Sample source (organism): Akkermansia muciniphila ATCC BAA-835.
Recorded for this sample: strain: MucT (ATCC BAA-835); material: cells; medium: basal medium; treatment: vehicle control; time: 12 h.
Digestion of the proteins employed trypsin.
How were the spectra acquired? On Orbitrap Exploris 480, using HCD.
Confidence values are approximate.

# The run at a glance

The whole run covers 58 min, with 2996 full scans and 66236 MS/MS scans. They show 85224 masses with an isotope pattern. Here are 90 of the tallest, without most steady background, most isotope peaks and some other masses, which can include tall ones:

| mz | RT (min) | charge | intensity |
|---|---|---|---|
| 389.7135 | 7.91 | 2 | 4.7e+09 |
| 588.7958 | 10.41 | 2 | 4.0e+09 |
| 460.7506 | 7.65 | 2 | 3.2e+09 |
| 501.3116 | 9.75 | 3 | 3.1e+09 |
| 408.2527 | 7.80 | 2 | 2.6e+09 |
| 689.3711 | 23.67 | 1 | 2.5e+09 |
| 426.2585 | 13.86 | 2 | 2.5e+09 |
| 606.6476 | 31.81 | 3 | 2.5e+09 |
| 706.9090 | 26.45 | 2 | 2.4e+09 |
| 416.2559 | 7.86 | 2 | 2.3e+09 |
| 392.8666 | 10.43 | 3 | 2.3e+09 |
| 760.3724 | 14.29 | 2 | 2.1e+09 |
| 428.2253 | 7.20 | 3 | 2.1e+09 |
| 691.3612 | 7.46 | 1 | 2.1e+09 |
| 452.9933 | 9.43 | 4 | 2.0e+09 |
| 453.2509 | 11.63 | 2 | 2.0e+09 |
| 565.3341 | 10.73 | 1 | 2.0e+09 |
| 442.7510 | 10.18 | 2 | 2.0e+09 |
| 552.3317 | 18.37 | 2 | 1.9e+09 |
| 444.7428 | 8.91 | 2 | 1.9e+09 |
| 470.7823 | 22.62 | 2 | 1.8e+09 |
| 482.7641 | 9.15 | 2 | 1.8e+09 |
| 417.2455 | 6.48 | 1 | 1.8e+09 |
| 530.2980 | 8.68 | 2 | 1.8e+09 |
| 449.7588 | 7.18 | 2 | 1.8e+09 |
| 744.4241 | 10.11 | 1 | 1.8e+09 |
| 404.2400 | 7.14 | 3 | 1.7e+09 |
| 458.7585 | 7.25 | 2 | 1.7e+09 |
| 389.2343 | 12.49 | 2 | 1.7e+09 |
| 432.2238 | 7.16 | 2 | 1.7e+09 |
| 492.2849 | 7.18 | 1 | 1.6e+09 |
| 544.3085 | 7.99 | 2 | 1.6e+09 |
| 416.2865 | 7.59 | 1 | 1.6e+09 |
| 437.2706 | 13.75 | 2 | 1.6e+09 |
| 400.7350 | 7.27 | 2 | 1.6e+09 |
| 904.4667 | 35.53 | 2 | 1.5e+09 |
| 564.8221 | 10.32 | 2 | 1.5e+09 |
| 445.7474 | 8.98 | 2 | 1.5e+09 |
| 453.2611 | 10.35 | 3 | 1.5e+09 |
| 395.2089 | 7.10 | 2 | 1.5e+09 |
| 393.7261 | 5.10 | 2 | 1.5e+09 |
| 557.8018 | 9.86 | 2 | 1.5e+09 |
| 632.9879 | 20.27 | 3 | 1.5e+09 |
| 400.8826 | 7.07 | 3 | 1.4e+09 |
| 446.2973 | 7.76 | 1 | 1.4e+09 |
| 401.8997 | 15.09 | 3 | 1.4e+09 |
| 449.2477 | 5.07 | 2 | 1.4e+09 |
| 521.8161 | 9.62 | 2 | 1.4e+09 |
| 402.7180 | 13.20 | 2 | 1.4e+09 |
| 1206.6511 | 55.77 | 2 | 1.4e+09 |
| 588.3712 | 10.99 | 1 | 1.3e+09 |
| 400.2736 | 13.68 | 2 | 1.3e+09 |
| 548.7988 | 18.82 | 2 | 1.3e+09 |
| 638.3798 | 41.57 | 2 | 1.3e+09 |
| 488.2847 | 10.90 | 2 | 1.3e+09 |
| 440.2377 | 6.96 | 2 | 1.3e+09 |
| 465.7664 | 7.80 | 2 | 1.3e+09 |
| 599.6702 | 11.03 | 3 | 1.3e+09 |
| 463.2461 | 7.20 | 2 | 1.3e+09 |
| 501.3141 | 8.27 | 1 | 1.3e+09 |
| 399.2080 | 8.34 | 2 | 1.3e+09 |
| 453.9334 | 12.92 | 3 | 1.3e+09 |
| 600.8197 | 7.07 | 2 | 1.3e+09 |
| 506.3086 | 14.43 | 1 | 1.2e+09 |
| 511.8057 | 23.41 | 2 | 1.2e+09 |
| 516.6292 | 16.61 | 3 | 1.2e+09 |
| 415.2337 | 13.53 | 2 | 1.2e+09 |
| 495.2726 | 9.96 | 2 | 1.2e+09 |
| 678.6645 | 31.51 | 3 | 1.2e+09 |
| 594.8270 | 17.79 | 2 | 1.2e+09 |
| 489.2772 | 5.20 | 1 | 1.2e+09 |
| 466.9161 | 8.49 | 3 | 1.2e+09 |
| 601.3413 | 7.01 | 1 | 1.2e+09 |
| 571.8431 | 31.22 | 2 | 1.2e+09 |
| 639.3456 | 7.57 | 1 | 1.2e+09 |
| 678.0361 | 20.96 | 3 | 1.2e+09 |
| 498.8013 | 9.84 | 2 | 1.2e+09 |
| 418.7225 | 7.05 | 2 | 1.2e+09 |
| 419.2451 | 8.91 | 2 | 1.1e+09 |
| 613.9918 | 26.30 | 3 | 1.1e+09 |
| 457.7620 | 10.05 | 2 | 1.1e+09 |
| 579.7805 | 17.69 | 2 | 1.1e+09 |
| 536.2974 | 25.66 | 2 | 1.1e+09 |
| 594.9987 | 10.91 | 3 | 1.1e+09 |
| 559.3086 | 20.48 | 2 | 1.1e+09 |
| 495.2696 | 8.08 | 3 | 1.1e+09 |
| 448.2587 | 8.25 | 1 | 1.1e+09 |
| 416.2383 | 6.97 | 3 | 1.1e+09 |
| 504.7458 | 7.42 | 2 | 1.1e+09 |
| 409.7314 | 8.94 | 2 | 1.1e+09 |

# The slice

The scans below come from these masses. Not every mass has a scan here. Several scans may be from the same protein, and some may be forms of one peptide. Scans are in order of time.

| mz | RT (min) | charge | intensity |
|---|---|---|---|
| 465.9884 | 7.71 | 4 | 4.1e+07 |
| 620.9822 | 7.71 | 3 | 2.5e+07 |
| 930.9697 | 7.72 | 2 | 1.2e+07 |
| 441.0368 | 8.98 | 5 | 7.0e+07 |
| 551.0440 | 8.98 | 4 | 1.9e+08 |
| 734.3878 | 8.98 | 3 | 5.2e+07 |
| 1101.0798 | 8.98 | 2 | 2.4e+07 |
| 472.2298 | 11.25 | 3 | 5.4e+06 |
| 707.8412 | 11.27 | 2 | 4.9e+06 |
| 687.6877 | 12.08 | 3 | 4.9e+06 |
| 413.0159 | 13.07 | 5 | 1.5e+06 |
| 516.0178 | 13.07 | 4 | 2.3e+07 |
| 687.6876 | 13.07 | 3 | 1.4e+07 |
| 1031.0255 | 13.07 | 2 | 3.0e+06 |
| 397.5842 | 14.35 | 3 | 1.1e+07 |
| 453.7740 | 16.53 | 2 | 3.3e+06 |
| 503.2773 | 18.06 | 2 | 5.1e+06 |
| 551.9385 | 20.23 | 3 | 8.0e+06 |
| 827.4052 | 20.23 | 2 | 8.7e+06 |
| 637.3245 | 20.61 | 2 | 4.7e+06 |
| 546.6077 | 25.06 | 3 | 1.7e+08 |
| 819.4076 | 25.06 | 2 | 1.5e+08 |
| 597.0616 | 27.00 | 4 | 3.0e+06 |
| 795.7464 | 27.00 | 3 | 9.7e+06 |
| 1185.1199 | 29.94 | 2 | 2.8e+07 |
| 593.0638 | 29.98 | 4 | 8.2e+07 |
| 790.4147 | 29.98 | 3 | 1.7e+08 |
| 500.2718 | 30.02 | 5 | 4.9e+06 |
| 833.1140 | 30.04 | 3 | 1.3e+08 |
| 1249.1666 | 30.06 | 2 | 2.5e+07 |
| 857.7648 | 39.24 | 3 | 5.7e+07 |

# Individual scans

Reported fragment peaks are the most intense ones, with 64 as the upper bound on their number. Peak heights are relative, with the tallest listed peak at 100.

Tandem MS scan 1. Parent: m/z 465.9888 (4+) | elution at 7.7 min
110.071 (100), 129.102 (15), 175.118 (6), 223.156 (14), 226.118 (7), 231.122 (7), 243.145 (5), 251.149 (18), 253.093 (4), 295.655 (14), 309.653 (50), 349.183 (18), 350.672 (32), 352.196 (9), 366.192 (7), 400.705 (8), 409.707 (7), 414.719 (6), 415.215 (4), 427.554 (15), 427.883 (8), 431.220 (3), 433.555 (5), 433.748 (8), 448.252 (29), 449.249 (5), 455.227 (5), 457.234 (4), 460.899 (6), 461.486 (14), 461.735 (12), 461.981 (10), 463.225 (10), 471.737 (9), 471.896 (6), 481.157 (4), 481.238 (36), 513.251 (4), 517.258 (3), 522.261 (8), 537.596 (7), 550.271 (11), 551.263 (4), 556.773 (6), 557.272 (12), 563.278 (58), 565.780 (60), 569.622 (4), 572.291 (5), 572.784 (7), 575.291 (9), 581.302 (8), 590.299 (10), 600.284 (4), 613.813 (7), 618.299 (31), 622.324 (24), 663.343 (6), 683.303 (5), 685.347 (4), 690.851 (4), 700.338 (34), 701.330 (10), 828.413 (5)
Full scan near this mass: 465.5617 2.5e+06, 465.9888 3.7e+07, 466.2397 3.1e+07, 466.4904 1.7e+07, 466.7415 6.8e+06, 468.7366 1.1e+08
Matched peaks: 175.118 y1 +R, 349.183 y3 +SS, 448.252 y4 +V, 563.278 y5 +D, 700.338 y6 +H, 350.672 y6++, 414.719 y7++ +K, 471.737 y8++ +N, 522.261 y9++ +T, 565.780 y10++ +S, 622.324 y11++ +L, 415.215 y11+++, 690.851 y12++ +H, 460.899 y12+++, 537.596 y14+++ +TE, 575.291 y15+++ +L, 251.149 b2 +HL, 352.196 b3 +T, 481.238 b4 +E, 618.299 b5 +H, 309.653 b5++, 366.192 b6++ +L, 409.707 b7++ +S, 517.258 b9++ +TN, 581.302 b10++ +K, 433.555 b11+++ +H, 471.896 b12+++ +D, 431.220 y4-NH3, 683.303 y6-NH3, 513.251 y9-H2O++, 556.773 y10-H2O++, 557.272 y10-NH3++, 613.813 y11-NH3++, 463.225 b4-H2O, 600.284 b5-H2O, 400.705 b7-H2O++, 572.291 b10-H2O++, 572.784 b10-NH3++, 223.156 a2, 590.299 a5, 461.486 parent-H2O++++, 461.735 parent-NH3++++, 243.145 NK internal, 253.093 HD internal, 110.071 Imm-H
Plausible peptides:
1. HLTEHLSTNKHDVSSR [confident]
From: Small ribosomal subunit protein uS15 (rpsO, B2UNB0)

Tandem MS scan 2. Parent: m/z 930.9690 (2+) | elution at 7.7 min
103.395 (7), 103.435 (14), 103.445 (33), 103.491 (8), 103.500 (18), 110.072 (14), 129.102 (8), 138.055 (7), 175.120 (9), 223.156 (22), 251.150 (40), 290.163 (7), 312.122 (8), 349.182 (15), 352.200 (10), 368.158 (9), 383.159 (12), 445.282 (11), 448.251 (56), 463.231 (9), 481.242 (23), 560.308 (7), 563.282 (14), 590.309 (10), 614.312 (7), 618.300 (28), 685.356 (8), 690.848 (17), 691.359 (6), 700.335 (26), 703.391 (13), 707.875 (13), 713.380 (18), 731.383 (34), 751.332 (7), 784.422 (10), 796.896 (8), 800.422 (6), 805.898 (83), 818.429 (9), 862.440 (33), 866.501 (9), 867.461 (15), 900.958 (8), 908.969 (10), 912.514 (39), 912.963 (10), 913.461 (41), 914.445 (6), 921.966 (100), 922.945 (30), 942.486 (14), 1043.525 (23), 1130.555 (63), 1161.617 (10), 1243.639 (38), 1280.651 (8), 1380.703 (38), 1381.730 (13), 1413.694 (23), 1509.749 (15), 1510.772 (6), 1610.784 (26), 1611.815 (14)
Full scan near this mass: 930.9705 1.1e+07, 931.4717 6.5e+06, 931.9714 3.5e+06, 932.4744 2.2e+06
Same neutral mass as scan 1, in a different charge state and at about the same time. Recurring here: that scan's b4, b5, y1, y3, y4, y5, y6 and y12++.
Matched peaks: 175.120 y1 +R, 349.182 y3 +SS, 448.251 y4 +V, 563.282 y5 +D, 700.335 y6 +H, 942.486 y8 +NK, 1043.525 y9 +T, 1130.555 y10 +S, 1243.639 y11 +L, 1380.703 y12 +H, 690.848 y12++, 1509.749 y13 +E, 1610.784 y14 +T, 805.898 y14++, 862.440 y15++ +L, 251.150 b2 +HL, 352.200 b3 +T, 481.242 b4 +E, 618.300 b5 +H, 731.383 b6 +L, 818.429 b7 +S, 1161.617 b10 +TNK, 1413.694 b12 +HD, 796.896 y14-H2O++, 463.231 b4-H2O, 713.380 b6-H2O, 1280.651 b11-H2O, 223.156 a2, 590.309 a5, 703.391 a6, 921.966 parent-H2O++, 368.158 TEH internal, 110.072 Imm-H
Plausible peptides:
1. HLTEHLSTNKHDVSSR [confident]
From: Small ribosomal subunit protein uS15 (rpsO, B2UNB0)

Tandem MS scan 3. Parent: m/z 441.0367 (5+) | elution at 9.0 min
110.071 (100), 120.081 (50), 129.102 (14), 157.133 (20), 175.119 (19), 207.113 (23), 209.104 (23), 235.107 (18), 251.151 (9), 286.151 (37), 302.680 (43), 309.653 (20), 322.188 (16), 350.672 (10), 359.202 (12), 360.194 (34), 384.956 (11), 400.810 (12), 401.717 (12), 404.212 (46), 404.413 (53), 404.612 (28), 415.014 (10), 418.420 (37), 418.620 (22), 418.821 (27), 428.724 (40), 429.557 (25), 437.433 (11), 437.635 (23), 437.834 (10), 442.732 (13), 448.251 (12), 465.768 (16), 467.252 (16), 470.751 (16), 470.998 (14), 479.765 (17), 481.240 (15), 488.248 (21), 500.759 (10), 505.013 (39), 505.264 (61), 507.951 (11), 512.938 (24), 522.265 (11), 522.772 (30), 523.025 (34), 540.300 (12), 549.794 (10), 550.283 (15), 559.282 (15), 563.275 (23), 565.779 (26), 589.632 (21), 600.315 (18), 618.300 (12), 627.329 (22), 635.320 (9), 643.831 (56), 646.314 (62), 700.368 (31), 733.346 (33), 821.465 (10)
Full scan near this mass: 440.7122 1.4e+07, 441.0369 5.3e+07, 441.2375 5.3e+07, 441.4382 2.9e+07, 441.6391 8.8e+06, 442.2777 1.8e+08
Matched peaks: 175.119 y1 +R, 302.680 y5++, 360.194 y6++ +D, 428.724 y7++ +H, 286.151 y7+++, 549.794 y9++ +NK, 600.315 y10++ +T, 643.831 y11++ +S, 429.557 y11+++, 700.368 y12++ +L, 467.252 y12+++, 512.938 y13+++ +H, 589.632 y15+++ +TE, 627.329 y16+++ +L, 404.212 y17^5 +H, 418.420 y18^5 +A, 322.188 b3 +IAH, 401.717 b7++, 635.320 y11-NH3++, 157.133 a2, 437.433 parent-H2O^5, 437.635 parent-NH3^5, 481.240 HLTE internal, 110.071 Imm-H, 404.413 y17^5 13C, 404.612 y17^5 13C2, 418.620 y18^5 13C, 418.821 y18^5 13C2, 437.834 parent-NH3^5 13C
Plausible peptides:
1. IAHLTEHLSTNKHDVSSRR [confident]
From: Small ribosomal subunit protein uS15 (rpsO, B2UNB0)
Likely co-fragmented peptide: FSSAESPR/2 at m/z 440.71, with 235.107 b2, 359.202 y3, 488.248 y4, 559.282 y5, 646.314 y6, 733.346 y7

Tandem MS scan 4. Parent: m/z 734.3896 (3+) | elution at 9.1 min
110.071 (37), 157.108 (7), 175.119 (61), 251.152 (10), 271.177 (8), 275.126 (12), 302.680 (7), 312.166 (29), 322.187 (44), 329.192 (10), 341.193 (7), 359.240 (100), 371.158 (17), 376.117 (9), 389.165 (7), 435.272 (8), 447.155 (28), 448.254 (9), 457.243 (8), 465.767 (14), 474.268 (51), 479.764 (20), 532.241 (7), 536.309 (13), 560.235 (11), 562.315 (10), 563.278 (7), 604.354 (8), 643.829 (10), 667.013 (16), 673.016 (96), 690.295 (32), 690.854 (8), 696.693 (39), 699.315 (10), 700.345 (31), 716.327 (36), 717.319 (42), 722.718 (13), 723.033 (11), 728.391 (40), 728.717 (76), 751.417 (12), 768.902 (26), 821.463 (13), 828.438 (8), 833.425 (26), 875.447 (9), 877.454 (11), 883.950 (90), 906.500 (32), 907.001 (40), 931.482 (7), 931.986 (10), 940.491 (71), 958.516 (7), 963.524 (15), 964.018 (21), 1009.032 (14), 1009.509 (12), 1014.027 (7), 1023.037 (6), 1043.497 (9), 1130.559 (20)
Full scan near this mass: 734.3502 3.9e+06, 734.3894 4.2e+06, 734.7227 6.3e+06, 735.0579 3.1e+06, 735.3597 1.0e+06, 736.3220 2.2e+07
Same neutral mass as scan 3, at another charge and at about the same time. Recurring here: scan 3's b3, y1, y5++ and y11++.
Matched peaks: 175.119 y1 +R, 604.354 y5, 302.680 y5++, 643.829 y11++, 768.902 y13++ +HL, 833.425 y14++ +E, 883.950 y15++ +T, 940.491 y16++ +L, 1009.032 y17++ +H, 673.016 y17+++, 696.693 y18+++ +A, 322.187 b3 +IAH, 435.272 b4 +L, 1014.027 b18++, 157.108 y1-H2O, 931.482 y16-H2O++, 931.986 y16-NH3++, 728.391 parent-H2O+++, 728.717 parent-NH3+++, 389.165 DVSS internal, 110.071 Imm-H
Plausible peptides:
1. IAHLTEHLSTNKHDVSSRR [probable]
From: Small ribosomal subunit protein uS15 (rpsO, B2UNB0)

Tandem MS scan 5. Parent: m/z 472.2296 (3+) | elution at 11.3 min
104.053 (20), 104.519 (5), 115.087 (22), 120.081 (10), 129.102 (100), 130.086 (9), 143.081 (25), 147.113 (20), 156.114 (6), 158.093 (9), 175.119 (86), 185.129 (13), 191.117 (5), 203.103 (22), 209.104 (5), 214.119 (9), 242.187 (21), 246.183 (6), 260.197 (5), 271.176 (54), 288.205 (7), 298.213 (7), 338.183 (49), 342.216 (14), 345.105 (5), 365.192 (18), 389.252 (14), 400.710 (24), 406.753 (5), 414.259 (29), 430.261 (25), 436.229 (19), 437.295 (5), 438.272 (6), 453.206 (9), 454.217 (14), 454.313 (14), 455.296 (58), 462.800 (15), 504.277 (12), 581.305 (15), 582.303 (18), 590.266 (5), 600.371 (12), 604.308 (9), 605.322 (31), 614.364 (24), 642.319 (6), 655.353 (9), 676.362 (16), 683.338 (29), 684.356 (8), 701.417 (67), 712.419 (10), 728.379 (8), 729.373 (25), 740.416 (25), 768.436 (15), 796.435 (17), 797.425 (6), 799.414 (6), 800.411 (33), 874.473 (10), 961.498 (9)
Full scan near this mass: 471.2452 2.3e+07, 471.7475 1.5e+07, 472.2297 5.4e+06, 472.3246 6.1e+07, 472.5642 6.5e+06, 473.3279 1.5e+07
Matched peaks: 175.119 y1 +R, 288.205 y2 +L, 389.252 y3 +T, 504.277 y4 +D, 605.322 y5 +T, 676.362 y6 +A, 874.473 y8 +PT, 961.498 y9 +S, 642.319 y12++ +NAH, 158.093 y1-NH3, 271.176 y2-NH3, 104.053 Imm-M
Plausible peptides:
1. MNAHSPTATDTLR [confident]
From: Adenosine 5'-phosphosulfate reductase (cysH, B2URN9)
Likely co-fragmented peptide: AAAFKDYR/2 at m/z 471.25, with 143.081 b2, 214.119 b3, 338.183 y2, 453.206 y3, 581.305 y4, 604.308 b6, 799.414 y6

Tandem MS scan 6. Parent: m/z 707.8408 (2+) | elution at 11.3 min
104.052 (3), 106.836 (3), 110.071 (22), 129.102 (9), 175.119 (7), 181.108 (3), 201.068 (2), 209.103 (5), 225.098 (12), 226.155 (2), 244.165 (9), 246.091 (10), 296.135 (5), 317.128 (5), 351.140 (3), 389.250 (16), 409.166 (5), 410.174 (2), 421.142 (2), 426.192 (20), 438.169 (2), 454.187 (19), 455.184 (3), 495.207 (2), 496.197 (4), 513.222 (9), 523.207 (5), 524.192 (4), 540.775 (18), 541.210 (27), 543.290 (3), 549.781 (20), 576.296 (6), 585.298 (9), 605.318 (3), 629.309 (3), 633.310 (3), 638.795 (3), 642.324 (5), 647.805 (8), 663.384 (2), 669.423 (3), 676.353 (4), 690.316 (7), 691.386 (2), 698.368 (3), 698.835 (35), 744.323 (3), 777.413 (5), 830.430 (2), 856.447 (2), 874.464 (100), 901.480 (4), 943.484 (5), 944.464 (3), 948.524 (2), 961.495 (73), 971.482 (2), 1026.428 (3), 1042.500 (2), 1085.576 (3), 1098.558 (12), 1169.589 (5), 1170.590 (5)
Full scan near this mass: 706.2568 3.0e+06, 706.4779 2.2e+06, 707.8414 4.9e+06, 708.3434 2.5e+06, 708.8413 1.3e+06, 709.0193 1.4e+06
The same neutral mass as scan 5, in a different charge state and at about the same time. Recurring here: that scan's y1, y3, y5, y6, y8, y9 and y12++.
Matched peaks: 175.119 y1 +R, 389.250 y3 +TL, 605.318 y5 +TD, 676.353 y6 +A, 777.413 y7 +T, 874.464 y8 +P, 961.495 y9 +S, 1098.558 y10 +H, 549.781 y10++, 1169.589 y11 +A, 585.298 y11++, 642.324 y12++ +N, 246.091 b2 +MN, 317.128 b3 +A, 454.187 b4 +H, 1026.428 b10, 856.447 y8-H2O, 943.484 y9-H2O, 944.464 y9-NH3, 540.775 y10-H2O++, 576.296 y11-H2O++, 633.310 y12-H2O++, 523.207 b5-H2O, 524.192 b5-NH3, 426.192 a4, 698.835 parent-H2O++, 181.108 AH-CO internal, 209.103 AH internal, 225.098 HS internal, 296.135 AHS internal, 104.052 Imm-M, 110.071 Imm-H, 1170.590 y11 13C
Plausible peptides:
1. MNAHSPTATDTLR [confident]
From: Adenosine 5'-phosphosulfate reductase (cysH, B2URN9)

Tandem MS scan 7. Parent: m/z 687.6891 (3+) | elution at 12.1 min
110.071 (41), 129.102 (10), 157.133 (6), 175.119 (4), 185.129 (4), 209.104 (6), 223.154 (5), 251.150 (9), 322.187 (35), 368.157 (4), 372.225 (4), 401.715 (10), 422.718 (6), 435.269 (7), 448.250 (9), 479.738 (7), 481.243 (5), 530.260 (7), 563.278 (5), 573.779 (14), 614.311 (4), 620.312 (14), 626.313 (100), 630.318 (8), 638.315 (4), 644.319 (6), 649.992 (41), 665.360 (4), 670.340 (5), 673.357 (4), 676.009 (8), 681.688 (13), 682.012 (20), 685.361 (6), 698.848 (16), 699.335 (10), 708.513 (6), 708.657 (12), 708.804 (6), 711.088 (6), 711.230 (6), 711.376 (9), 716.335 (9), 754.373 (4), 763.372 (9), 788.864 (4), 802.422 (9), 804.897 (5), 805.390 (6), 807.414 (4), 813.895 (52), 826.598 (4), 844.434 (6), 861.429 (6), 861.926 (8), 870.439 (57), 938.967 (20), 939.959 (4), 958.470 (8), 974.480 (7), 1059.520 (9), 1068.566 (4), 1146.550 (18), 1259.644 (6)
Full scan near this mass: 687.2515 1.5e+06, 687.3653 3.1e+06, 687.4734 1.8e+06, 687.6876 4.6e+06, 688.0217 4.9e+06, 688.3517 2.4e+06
Against scan 4, the neutral mass is about 140.10 Da lighter. Recurring here: that scan's b3, b4 and y1. Shifted by that mass, divided by the ion's charge: scan 4's y11++ to 573.779 (y10++ here), y13++ to 698.848 (y12++ here), y14++ to 763.372 (y13++ here), y15++ to 813.895 (y14++ here), y16++ to 870.439 (y15++ here).
Matched peaks: 175.119 y1 +R, 448.250 y4 +VSS, 563.278 y5 +D, 716.335 y6 +H[+15.9949], 844.434 y7 +K, 422.718 y7++, 958.470 y8 +N, 479.738 y8++, 1059.520 y9 +T, 530.260 y9++, 1146.550 y10 +S, 573.779 y10++, 1259.644 y11 +L, 630.318 y11++, 698.848 y12++ +H, 763.372 y13++ +E, 813.895 y14++ +T, 870.439 y15++ +L, 938.967 y16++ +H, 626.313 y16+++, 974.480 y17++ +A, 649.992 y17+++, 185.129 b2 +IA, 322.187 b3 +H, 435.269 b4 +L, 665.360 b6 +TE, 802.422 b7 +H, 401.715 b7++, 673.357 b12++, 807.414 b14++ +H[+15.9949]D, 754.373 y13-H2O++, 804.897 y14-H2O++, 805.390 y14-NH3++, 861.429 y15-H2O++, 861.926 y15-NH3++, 157.133 a2, 681.688 parent-H2O+++, 682.012 parent-NH3+++, 209.104 AH internal, 223.154 HL-CO internal, 251.150 HL internal, 368.157 TEH internal, 481.243 HLTE internal, 110.071 Imm-H
Plausible peptides:
1. IAHLTEHLSTNKH[+15.9949]DVSSR [probable]
From: Small ribosomal subunit protein uS15 (rpsO, B2UNB0)

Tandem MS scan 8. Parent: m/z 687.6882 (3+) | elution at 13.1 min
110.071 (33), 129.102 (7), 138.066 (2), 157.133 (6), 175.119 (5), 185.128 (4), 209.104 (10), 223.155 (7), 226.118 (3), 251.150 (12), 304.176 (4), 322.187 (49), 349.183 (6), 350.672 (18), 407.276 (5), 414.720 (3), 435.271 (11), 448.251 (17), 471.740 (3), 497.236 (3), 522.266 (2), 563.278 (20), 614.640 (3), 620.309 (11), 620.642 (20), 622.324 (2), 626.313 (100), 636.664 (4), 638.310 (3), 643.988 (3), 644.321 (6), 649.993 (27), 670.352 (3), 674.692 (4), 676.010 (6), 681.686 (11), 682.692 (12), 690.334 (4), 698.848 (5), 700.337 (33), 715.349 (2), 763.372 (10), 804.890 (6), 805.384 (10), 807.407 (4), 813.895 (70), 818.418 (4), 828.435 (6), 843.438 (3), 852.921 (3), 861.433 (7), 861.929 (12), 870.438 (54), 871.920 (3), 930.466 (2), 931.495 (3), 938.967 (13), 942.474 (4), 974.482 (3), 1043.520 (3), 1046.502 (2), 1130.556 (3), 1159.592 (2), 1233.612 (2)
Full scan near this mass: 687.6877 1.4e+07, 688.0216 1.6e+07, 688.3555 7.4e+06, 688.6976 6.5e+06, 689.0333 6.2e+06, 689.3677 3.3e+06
Same precursor as scan 7. A modification may sit on another residue here, which would move the fragments between the two sites. The peaks in common include that scan's y12++, y13++, y14++, y15++, y16++, y16+++, y17++ and y17+++.
Matched peaks: 175.119 y1 +R, 349.183 y3 +SS, 448.251 y4 +V, 563.278 y5 +D, 700.337 y6 +H, 350.672 y6++, 828.435 y7 +K, 414.720 y7++, 942.474 y8 +N, 471.740 y8++, 1043.520 y9 +T, 522.266 y9++, 1130.556 y10 +S, 622.324 y11++ +L, 698.848 y12++ +H[+15.9949], 763.372 y13++ +E, 813.895 y14++ +T, 870.438 y15++ +L, 938.967 y16++ +H, 626.313 y16+++, 974.482 y17++ +A, 649.993 y17+++, 185.128 b2 +IA, 322.187 b3 +H, 435.271 b4 +L, 818.418 b7 +TEH[+15.9949], 931.495 b8 +L, 1233.612 b11 +STN, 807.407 b14++ +KHD, 690.334 y12-NH3++, 804.890 y14-H2O++, 805.384 y14-NH3++, 861.433 y15-H2O++, 861.929 y15-NH3++, 304.176 b3-H2O, 157.133 a2, 407.276 a4, 681.686 parent-H2O+++, 209.104 AH internal, 223.155 HL-CO internal, 251.150 HL internal, 497.236 LTEH[+15.9949] internal, 110.071 Imm-H
Plausible peptides:
1. IAHLTEH[+15.9949]LSTNKHDVSSR [probable]
From: Small ribosomal subunit protein uS15 (rpsO, B2UNB0)

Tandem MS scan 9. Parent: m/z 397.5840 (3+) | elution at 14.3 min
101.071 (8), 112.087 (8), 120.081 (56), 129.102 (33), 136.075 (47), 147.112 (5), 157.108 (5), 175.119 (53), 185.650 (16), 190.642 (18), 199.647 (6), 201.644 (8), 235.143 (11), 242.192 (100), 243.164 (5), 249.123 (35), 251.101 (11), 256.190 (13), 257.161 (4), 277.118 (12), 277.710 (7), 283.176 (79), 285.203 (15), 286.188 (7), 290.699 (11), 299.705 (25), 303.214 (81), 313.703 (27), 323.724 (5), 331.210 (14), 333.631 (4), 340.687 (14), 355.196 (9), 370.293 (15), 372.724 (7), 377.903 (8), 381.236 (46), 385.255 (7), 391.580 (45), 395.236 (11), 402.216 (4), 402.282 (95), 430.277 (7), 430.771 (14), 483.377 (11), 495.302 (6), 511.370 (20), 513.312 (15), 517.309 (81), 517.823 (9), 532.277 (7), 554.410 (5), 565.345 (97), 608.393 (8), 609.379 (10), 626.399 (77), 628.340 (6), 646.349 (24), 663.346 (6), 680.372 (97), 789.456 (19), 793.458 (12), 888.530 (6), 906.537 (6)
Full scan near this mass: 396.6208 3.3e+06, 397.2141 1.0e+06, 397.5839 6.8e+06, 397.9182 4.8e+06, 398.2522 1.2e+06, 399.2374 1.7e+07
Matched peaks: 175.119 y1 +R, 303.214 y2 +K, 402.282 y3 +V, 201.644 y3++, 565.345 y4 +Y, 283.176 y4++, 680.372 y5 +D, 340.687 y5++, 793.458 y6 +L, 906.537 y7 +L, 517.823 y8++ +K, 285.203 b2 +RK, 199.647 b3++ +L, 511.370 b4 +L, 256.190 b4++, 626.399 b5 +D, 313.703 b5++, 789.456 b6 +Y, 395.236 b6++, 888.530 b7 +V, 157.108 y1-H2O, 286.188 y2-NH3, 385.255 y3-NH3, 663.346 y5-NH3, 190.642 b3-H2O++, 608.393 b5-H2O, 609.379 b5-NH3, 370.293 a3, 483.377 a4, 391.580 parent-H2O+++, 112.087 Imm-R-NH3, 136.075 Imm-Y
Plausible peptides:
1. RKLLDYVKR [confident]
From: Small ribosomal subunit protein uS15 (rpsO, B2UNB0)

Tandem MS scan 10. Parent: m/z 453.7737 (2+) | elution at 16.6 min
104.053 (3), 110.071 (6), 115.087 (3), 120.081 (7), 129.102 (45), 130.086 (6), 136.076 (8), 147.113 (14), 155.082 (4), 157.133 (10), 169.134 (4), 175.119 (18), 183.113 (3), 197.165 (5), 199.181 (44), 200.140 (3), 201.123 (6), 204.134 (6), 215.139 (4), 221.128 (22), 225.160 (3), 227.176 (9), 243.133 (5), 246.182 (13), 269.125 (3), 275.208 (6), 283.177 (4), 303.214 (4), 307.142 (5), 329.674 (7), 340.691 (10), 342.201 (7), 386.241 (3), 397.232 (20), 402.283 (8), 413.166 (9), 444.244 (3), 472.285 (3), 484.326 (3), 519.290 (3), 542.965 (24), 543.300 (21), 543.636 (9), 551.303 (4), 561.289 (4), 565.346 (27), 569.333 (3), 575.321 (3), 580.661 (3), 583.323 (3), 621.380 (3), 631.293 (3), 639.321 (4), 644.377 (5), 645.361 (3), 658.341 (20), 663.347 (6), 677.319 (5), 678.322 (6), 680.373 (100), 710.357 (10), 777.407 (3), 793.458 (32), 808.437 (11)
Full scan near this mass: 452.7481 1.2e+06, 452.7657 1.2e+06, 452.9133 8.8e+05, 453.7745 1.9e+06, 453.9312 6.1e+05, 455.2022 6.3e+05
Relative to scan 9, this peptide measures about 284.20 Da lighter. The peaks in common include that scan's y1, y2, y3, y4, y4++, y5, y5++ and y6. Moved by the same mass: scan 9's b4 to 227.176 (b2 here), b5 to 342.201 (b3 here).
Matched peaks: 175.119 y1 +R, 303.214 y2 +K, 402.283 y3 +V, 565.346 y4 +Y, 283.177 y4++, 680.373 y5 +D, 340.691 y5++, 793.458 y6 +L, 397.232 y6++, 227.176 b2 +LL, 342.201 b3 +D, 663.347 y5-NH3, 199.181 a2, 136.076 Imm-Y
Plausible peptides:
1. LLDYVKR [confident]
From: Small ribosomal subunit protein uS15 (rpsO, B2UNB0)

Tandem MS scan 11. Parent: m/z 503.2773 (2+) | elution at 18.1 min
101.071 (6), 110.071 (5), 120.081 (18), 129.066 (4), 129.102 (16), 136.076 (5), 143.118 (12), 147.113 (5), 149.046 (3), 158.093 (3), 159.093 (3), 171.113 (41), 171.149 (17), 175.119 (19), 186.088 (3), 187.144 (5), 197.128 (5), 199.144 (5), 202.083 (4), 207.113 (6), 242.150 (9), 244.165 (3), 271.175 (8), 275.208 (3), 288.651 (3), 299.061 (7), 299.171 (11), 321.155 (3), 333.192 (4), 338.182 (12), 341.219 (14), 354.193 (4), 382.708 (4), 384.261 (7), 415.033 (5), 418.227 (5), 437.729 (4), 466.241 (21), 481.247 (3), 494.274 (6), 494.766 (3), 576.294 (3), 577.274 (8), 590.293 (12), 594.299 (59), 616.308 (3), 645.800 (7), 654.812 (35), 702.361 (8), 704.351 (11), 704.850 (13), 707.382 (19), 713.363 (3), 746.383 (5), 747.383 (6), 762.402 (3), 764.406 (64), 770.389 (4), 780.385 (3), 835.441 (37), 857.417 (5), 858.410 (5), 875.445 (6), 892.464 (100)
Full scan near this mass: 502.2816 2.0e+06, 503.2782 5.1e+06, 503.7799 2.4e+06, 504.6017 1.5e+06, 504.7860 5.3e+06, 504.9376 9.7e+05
Matched peaks: 175.119 y1 +R, 338.182 y2 +Y, 466.241 y3 +Q, 594.299 y4 +Q, 707.382 y5 +L, 354.193 y5++, 764.406 y6 +G, 382.708 y6++, 835.441 y7 +A, 418.227 y7++, 892.464 y8 +G, 171.113 b2 +LG, 242.150 b3 +A, 299.171 b4 +G, 158.093 y1-NH3, 321.155 y2-NH3, 577.274 y4-NH3, 747.383 y6-NH3, 143.118 a2, 271.175 a4, 494.274 parent-H2O++, 494.766 parent-NH3++, 129.066 GA internal, 186.088 GAG internal, 101.071 Imm-Q, 136.076 Imm-Y
Plausible peptides:
1. LGAGLQQYR [confident]
From: Probable peptidoglycan glycosyltransferase FtsW (Amuc_0658, B2UPW0)

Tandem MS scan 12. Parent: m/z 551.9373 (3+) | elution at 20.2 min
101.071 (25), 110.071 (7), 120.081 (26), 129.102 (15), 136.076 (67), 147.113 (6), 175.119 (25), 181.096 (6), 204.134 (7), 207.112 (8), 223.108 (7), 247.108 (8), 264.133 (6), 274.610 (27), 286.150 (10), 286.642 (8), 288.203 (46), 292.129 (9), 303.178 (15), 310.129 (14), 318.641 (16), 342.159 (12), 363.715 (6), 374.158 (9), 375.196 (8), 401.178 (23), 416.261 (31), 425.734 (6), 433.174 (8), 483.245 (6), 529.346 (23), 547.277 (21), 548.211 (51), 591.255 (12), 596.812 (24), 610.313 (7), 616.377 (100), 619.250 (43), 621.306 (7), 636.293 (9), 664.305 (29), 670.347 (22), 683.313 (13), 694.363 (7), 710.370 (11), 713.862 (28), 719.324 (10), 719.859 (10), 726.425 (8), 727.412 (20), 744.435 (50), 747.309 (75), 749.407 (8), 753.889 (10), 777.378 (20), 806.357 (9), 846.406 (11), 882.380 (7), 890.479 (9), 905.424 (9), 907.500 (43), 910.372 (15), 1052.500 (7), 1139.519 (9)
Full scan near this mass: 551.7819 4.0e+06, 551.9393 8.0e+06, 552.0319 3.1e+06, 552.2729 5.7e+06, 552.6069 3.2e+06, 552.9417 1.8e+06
Matched peaks: 175.119 y1 +R, 303.178 y2 +Q, 416.261 y3 +I, 529.346 y4 +L, 616.377 y5 +S, 744.435 y6 +Q, 907.500 y7 +Y, 286.150 b2 +RE, 401.178 b3 +D, 548.211 b4 +M[+15.9949], 274.610 b4++, 619.250 b5 +A, 310.129 b5++, 747.309 b6 +Q, 374.158 b6++, 910.372 b7 +Y, 726.425 y6-H2O, 727.412 y6-NH3, 363.715 y6-H2O++, 890.479 y7-NH3, 683.313 b6-CH4SO, 591.255 a5, 882.380 a7, 264.133 QY-CO internal, 292.129 QY internal, 101.071 Imm-Q, 136.076 Imm-Y
Plausible peptides:
1. REDM[+15.9949]AQYQSLIQR [confident]
From: Small ribosomal subunit protein uS15 (rpsO, B2UNB0)

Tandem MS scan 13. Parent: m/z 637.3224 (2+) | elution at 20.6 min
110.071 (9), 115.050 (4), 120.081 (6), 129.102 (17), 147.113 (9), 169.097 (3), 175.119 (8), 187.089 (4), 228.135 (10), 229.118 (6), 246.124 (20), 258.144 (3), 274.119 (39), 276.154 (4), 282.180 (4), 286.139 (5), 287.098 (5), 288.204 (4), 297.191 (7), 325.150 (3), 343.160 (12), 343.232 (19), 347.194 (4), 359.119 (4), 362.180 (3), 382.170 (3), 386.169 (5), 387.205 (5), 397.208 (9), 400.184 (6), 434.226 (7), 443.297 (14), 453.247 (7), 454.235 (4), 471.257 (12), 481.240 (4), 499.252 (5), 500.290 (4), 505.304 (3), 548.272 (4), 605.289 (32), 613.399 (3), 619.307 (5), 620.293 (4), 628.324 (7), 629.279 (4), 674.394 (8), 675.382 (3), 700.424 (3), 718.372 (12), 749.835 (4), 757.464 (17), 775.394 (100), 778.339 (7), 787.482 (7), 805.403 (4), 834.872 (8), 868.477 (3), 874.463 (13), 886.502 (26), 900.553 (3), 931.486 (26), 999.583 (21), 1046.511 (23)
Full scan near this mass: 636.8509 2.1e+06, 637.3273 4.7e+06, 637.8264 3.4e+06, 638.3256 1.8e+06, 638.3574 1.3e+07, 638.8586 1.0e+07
Matched peaks: 147.113 y1 +K, 276.154 y2 +E, 347.194 y3 +A, 434.226 y4 +S, 548.272 y5 +N, 605.289 y6 +G, 718.372 y7 +L, 775.394 y8 +G, 874.463 y9 +V, 931.486 y10 +G, 1046.511 y11 +D, 115.050 b2 +GG, 228.135 b3 +L, 343.160 b4 +D, 400.184 b5 +G, 499.252 b6 +V, 129.102 y1-H2O, 258.144 y2-H2O, 325.150 b4-H2O, 382.170 b5-H2O, 481.240 b6-H2O, 471.257 a6, 628.324 parent-H2O++, 229.118 LD internal, 286.139 GLD internal
Plausible peptides:
1. GGLDGVGLGNSAEK [confident]
From: Probable peptidoglycan glycosyltransferase FtsW (Amuc_0658, B2UPW0)
Likely co-fragmented peptide: SWIEGSGLPAKK/2 at m/z 636.85, with 274.119 b2, 387.205 b3, 443.297 y4, 613.399 y6, 886.502 y9, 999.583 y10

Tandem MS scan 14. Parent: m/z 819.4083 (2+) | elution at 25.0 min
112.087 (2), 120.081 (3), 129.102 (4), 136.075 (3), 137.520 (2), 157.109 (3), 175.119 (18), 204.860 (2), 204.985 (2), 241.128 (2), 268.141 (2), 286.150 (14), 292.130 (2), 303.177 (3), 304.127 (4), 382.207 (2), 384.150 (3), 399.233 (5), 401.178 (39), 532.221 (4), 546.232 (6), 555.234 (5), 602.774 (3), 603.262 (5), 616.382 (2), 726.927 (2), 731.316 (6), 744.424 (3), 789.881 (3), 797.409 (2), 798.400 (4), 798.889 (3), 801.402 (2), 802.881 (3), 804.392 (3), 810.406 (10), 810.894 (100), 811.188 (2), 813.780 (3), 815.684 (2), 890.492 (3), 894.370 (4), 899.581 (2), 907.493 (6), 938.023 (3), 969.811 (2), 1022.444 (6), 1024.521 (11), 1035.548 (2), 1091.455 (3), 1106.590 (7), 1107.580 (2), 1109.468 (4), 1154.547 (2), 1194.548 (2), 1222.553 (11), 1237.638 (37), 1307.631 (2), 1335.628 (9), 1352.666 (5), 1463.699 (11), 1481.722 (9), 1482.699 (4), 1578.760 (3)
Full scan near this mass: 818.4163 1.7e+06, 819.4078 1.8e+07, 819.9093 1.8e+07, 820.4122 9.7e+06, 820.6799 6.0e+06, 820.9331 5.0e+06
Relative to scan 12, this peptide measures about 15.99 Da lighter. Recurring here: that scan's b2, b3, y1, y2, y5, y6 and y7. Shifted by that mass: scan 12's b4 to 532.221, b5 to 603.262, b6 to 731.316, b7 to 894.370.
Matched peaks: 175.119 y1 +R, 303.177 y2 +Q, 616.382 y5 +SLI, 744.424 y6 +Q, 907.493 y7 +Y, 1035.548 y8 +Q, 1106.590 y9 +A, 1237.638 y10 +M, 1352.666 y11 +D, 1481.722 y12 +E, 286.150 b2 +RE, 401.178 b3 +D, 532.221 b4 +M, 603.262 b5 +A, 731.316 b6 +Q, 894.370 b7 +Y, 1022.444 b8 +Q, 1109.468 b9 +S, 555.234 b9++, 1222.553 b10 +L, 1335.628 b11 +I, 1463.699 b12 +Q, 157.109 y1-H2O, 399.233 y3-NH3, 268.141 b2-H2O, 384.150 b3-NH3, 1091.455 b9-H2O, 546.232 b9-H2O++, 602.774 b10-H2O++, 810.406 parent-H2O++, 810.894 parent-NH3++, 292.130 QY internal, 112.087 Imm-R-NH3, 136.075 Imm-Y
Plausible peptides:
1. REDMAQYQSLIQR [confident]
From: Small ribosomal subunit protein uS15 (rpsO, B2UNB0)

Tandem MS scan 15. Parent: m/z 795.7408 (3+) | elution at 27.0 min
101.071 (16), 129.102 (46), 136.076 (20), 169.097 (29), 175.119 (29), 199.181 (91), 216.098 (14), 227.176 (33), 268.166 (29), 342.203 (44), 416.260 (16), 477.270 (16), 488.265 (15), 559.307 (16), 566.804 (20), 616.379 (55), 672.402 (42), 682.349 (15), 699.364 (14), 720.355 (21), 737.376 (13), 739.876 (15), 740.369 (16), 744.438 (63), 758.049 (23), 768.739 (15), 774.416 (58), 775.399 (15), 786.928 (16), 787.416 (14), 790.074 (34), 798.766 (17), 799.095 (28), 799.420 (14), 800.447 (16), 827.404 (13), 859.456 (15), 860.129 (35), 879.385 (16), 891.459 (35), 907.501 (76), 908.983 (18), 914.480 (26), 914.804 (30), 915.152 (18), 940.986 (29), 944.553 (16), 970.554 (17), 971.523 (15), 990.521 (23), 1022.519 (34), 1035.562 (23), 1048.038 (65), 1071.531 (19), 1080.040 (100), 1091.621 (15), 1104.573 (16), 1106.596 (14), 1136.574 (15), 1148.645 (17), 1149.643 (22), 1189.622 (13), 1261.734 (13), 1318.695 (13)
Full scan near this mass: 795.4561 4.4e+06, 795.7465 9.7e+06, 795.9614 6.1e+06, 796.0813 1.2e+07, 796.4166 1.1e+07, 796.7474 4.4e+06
Compared with scan 12, the neutral mass is about 731.41 Da heavier. Recurring here: scan 12's y1, y3, y5, y6 and y7. Shifted by that mass, divided by the ion's charge: scan 12's b6++ to 739.876 (b12++ here).
Matched peaks: 175.119 y1 +R, 416.260 y3 +IQ, 616.379 y5 +SL, 744.438 y6 +Q, 907.501 y7 +Y, 1035.562 y8 +Q, 1106.596 y9 +A, 827.404 y13++, 891.459 y14++ +K, 940.986 y15++ +V, 1022.519 y16++ +Y, 1080.040 y17++ +D, 720.355 y17+++, 1136.574 y18++ +L, 758.049 y18+++, 227.176 b2 +LL, 342.203 b3 +D, 566.804 b9++, 739.876 b12++ +M[+15.9949]AQ, 859.456 y14-CH4SO++, 908.983 y15-CH4SO++, 990.521 y16-CH4SO++, 1048.038 y17-CH4SO++, 1104.573 y18-CH4SO++, 199.181 a2, 774.416 parent-CH4SO+++, 790.074 parent-NH3+++, 101.071 Imm-Q, 136.076 Imm-Y
Plausible peptides:
1. LLDYVKREDM[+15.9949]AQYQSLIQR [probable]
From: Small ribosomal subunit protein uS15 (rpsO, B2UNB0)
Likely co-fragmented peptide: GGTILGTVNKGNFAIK/2 at m/z 795.46, with 216.098 b3, 1091.621 y10, 1148.645 y11, 1261.734 y12

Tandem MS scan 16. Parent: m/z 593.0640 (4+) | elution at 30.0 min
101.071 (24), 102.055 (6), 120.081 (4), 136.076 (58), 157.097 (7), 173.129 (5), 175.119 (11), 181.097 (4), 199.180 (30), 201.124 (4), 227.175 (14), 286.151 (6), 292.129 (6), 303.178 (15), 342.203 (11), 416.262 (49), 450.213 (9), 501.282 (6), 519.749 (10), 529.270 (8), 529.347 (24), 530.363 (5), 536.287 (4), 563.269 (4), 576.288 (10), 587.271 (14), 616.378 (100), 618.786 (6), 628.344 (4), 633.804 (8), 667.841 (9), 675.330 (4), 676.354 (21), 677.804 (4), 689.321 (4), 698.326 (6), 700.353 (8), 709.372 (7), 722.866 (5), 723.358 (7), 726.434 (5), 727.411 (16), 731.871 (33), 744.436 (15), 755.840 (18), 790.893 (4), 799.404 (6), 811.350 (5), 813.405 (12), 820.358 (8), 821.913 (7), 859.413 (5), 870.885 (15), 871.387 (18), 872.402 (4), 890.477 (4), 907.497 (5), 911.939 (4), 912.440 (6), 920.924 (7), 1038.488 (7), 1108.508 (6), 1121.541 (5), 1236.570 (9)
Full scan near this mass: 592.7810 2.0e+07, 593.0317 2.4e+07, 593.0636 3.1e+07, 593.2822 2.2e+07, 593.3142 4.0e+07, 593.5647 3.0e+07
Compared with scan 15, this peptide measures about 15.97 Da lighter. Shared peaks include scan 15's b2, b3, y1, y3, y5, y6 and y7.
Matched peaks: 175.119 y1 +R, 303.178 y2 +Q, 416.262 y3 +I, 529.347 y4 +L, 616.378 y5 +S, 744.436 y6 +Q, 907.497 y7 +Y, 227.175 b2 +LL, 342.203 b3 +D, 667.841 b11++, 731.871 b12++ +Q, 813.405 b13++ +Y, 286.151 y2-NH3, 727.411 y6-NH3, 890.477 y7-NH3, 722.866 b12-H2O++, 723.358 b12-NH3++, 911.939 b15-H2O++, 912.440 b15-NH3++, 199.180 a2, 173.129 SL-CO internal, 201.124 SL internal, 292.129 QY internal, 529.270 KRED internal, 101.071 Imm-Q, 102.055 Imm-E, 136.076 Imm-Y
Plausible peptides:
1. LLDYVKREDMAQYQSLIQR [confident]
From: Small ribosomal subunit protein uS15 (rpsO, B2UNB0)
Likely co-fragmented peptide: VGAGPFVTEDEDISNHLHSMGR/4 at m/z 592.78, with 157.097 b2, 450.213 y4, 587.271 y5, 628.344 b7, 700.353 y6, 1038.488 y9

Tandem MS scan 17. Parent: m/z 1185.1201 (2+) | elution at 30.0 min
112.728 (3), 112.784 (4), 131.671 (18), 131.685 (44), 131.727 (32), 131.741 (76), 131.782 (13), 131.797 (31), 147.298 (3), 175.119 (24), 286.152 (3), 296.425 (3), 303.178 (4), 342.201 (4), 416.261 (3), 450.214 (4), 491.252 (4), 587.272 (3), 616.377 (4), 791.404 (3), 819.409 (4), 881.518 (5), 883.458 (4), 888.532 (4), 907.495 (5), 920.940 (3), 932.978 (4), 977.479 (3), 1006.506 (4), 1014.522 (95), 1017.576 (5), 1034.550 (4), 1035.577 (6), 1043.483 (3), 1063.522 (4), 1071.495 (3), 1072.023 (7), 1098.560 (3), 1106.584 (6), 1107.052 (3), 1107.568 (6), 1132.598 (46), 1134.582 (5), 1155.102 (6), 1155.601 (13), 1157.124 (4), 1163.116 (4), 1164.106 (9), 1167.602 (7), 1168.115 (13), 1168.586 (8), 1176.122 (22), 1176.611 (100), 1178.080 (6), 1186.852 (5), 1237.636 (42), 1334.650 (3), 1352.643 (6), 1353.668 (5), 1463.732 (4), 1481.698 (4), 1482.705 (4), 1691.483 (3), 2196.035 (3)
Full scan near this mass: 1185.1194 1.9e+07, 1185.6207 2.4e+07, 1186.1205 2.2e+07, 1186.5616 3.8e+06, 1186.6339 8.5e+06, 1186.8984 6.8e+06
The same neutral mass as scan 16, in a different charge state and at about the same time. Shared peaks include scan 16's b3, y1, y2, y3, y5 and y7.
Matched peaks: 175.119 y1 +R, 303.178 y2 +Q, 416.261 y3 +I, 616.377 y5 +SL, 907.495 y7 +YQ, 1035.577 y8 +Q, 1106.584 y9 +A, 1237.636 y10 +M, 1352.643 y11 +D, 1481.698 y12 +E, 819.409 y13++ +R, 883.458 y14++ +K, 932.978 y15++ +V, 1014.522 y16++ +Y, 1072.023 y17++ +D, 342.201 b3 +LLD, 888.532 b7, 1017.576 b8 +E, 1132.598 b9 +D, 920.940 b15++, 977.479 b16++ +L, 286.152 y2-NH3, 1334.650 y11-H2O, 1063.522 y17-NH3++, 1176.122 parent-H2O++, 1176.611 parent-NH3++, 491.252 LDYV internal, 1482.705 y12 13C
Plausible peptides:
1. LLDYVKREDMAQYQSLIQR [confident]
From: Small ribosomal subunit protein uS15 (rpsO, B2UNB0)

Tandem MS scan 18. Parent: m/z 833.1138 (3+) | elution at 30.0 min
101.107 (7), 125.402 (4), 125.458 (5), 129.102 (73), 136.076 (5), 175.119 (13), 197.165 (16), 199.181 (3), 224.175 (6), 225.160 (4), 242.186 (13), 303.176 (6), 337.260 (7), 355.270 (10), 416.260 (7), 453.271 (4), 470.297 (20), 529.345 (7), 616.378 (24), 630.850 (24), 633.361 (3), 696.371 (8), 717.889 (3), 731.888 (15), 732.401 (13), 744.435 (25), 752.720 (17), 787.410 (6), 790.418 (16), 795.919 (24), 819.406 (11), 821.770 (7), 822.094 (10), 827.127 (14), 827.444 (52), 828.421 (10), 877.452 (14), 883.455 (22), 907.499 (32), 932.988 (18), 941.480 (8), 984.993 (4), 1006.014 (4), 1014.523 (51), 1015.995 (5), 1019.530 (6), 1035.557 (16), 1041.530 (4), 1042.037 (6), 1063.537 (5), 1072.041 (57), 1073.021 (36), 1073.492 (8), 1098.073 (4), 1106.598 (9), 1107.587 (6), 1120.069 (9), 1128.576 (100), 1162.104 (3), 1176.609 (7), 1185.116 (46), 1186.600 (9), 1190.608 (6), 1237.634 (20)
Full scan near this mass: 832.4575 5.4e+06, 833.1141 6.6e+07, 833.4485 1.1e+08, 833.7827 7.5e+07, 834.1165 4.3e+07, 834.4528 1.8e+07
Compared with scan 16, the neutral mass is about 128.09 Da heavier. Recurring here: scan 16's y1, y2, y3, y4, y5, y6 and y7. Moved by the same mass, divided by the ion's charge: scan 16's b2 to 355.270 (b3 here), b3 to 470.297 (b4 here), b11++ to 731.888 (b12++ here), b12++ to 795.919 (b13++ here), b13++ to 877.452 (b14++ here).
Matched peaks: 175.119 y1 +R, 303.176 y2 +Q, 416.260 y3 +I, 529.345 y4 +L, 616.378 y5 +S, 744.435 y6 +Q, 907.499 y7 +Y, 1035.557 y8 +Q, 1106.598 y9 +A, 1237.634 y10 +M, 819.406 y13++ +RED, 883.455 y14++ +K, 932.988 y15++ +V, 1014.523 y16++ +Y, 1072.041 y17++ +D, 1128.576 y18++ +L, 752.720 y18+++, 1185.116 y19++ +L, 790.418 y19+++, 242.186 b2 +KL, 355.270 b3 +L, 470.297 b4 +D, 633.361 b5 +Y, 630.850 b10++, 696.371 b11++ +M, 731.888 b12++ +A, 795.919 b13++ +Q, 877.452 b14++ +Y, 941.480 b15++ +Q, 984.993 b16++ +S, 1041.530 b17++ +L, 1098.073 b18++ +I, 1162.104 b19++ +Q, 1006.014 y16-NH3++, 1120.069 y18-NH3++, 1176.609 y19-NH3++, 224.175 b2-H2O, 225.160 b2-NH3, 337.260 b3-H2O, 453.271 b4-NH3, 787.410 b13-NH3++, 101.107 a1, 827.444 parent-NH3+++, 136.076 Imm-Y, 1042.037 b17++ 13C
Plausible peptides:
1. KLLDYVKREDMAQYQSLIQR [confident]
From: Small ribosomal subunit protein uS15 (rpsO, B2UNB0)

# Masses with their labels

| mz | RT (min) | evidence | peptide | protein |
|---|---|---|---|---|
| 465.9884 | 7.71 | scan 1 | HLTEHLSTNKHDVSSR | rpsO |
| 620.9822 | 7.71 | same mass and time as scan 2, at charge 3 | HLTEHLSTNKHDVSSR | rpsO |
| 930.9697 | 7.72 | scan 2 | HLTEHLSTNKHDVSSR | rpsO |
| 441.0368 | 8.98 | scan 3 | IAHLTEHLSTNKHDVSSRR | rpsO |
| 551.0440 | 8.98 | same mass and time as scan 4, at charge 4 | IAHLTEHLSTNKHDVSSRR | rpsO |
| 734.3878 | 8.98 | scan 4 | IAHLTEHLSTNKHDVSSRR | rpsO |
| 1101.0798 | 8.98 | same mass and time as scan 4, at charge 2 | IAHLTEHLSTNKHDVSSRR | rpsO |
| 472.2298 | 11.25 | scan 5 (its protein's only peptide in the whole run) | MNAHSPTATDTLR | cysH (rests on one peptide) |
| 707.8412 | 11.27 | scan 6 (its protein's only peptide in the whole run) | MNAHSPTATDTLR | cysH (rests on one peptide) |
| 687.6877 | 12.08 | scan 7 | IAHLTEHLSTNKH[+15.9949]DVSSR | rpsO |
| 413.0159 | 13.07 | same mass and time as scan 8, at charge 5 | IAHLTEH[+15.9949]LSTNKHDVSSR | rpsO |
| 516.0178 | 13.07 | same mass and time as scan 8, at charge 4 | IAHLTEH[+15.9949]LSTNKHDVSSR | rpsO |
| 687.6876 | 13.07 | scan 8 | IAHLTEH[+15.9949]LSTNKHDVSSR | rpsO |
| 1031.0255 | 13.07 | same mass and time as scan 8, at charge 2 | IAHLTEH[+15.9949]LSTNKHDVSSR | rpsO |
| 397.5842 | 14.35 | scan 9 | RKLLDYVKR | rpsO |
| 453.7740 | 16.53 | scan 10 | LLDYVKR | rpsO |
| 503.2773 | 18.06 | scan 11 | LGAGLQQYR | Probable peptidoglycan glycosyltransferase FtsW (B2UPW0) |
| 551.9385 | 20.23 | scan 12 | REDM[+15.9949]AQYQSLIQR | rpsO |
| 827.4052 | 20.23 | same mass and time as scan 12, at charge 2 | REDM[+15.9949]AQYQSLIQR | rpsO |
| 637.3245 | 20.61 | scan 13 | GGLDGVGLGNSAEK | Probable peptidoglycan glycosyltransferase FtsW (B2UPW0) |
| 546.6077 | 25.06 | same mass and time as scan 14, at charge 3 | REDMAQYQSLIQR | rpsO |
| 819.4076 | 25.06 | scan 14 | REDMAQYQSLIQR | rpsO |
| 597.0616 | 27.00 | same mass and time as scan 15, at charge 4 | LLDYVKREDM[+15.9949]AQYQSLIQR | rpsO |
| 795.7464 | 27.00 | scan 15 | LLDYVKREDM[+15.9949]AQYQSLIQR | rpsO |
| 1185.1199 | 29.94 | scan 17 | LLDYVKREDMAQYQSLIQR | rpsO |
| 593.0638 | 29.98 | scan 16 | LLDYVKREDMAQYQSLIQR | rpsO |
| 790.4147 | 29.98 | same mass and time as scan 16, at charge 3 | LLDYVKREDMAQYQSLIQR | rpsO |
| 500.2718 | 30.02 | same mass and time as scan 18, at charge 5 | KLLDYVKREDMAQYQSLIQR | rpsO |
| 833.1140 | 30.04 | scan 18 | KLLDYVKREDMAQYQSLIQR | rpsO |
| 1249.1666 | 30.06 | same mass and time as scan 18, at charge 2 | KLLDYVKREDMAQYQSLIQR | rpsO |
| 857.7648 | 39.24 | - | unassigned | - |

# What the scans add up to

- Scans 1, 2, 3, 4, 7, 8, 9, 10, 12, 14, 15, 16, 17 and 18: 8 peptides of Small ribosomal subunit protein uS15 (rpsO, B2UNB0). These scans cover residues 31-49 and 59-79 of its 84 residues.
- Scans 11 and 13: 2 peptides of Probable peptidoglycan glycosyltransferase FtsW (Amuc_0658, B2UPW0). These scans cover residues 219-227 and 235-248 of its 380 residues.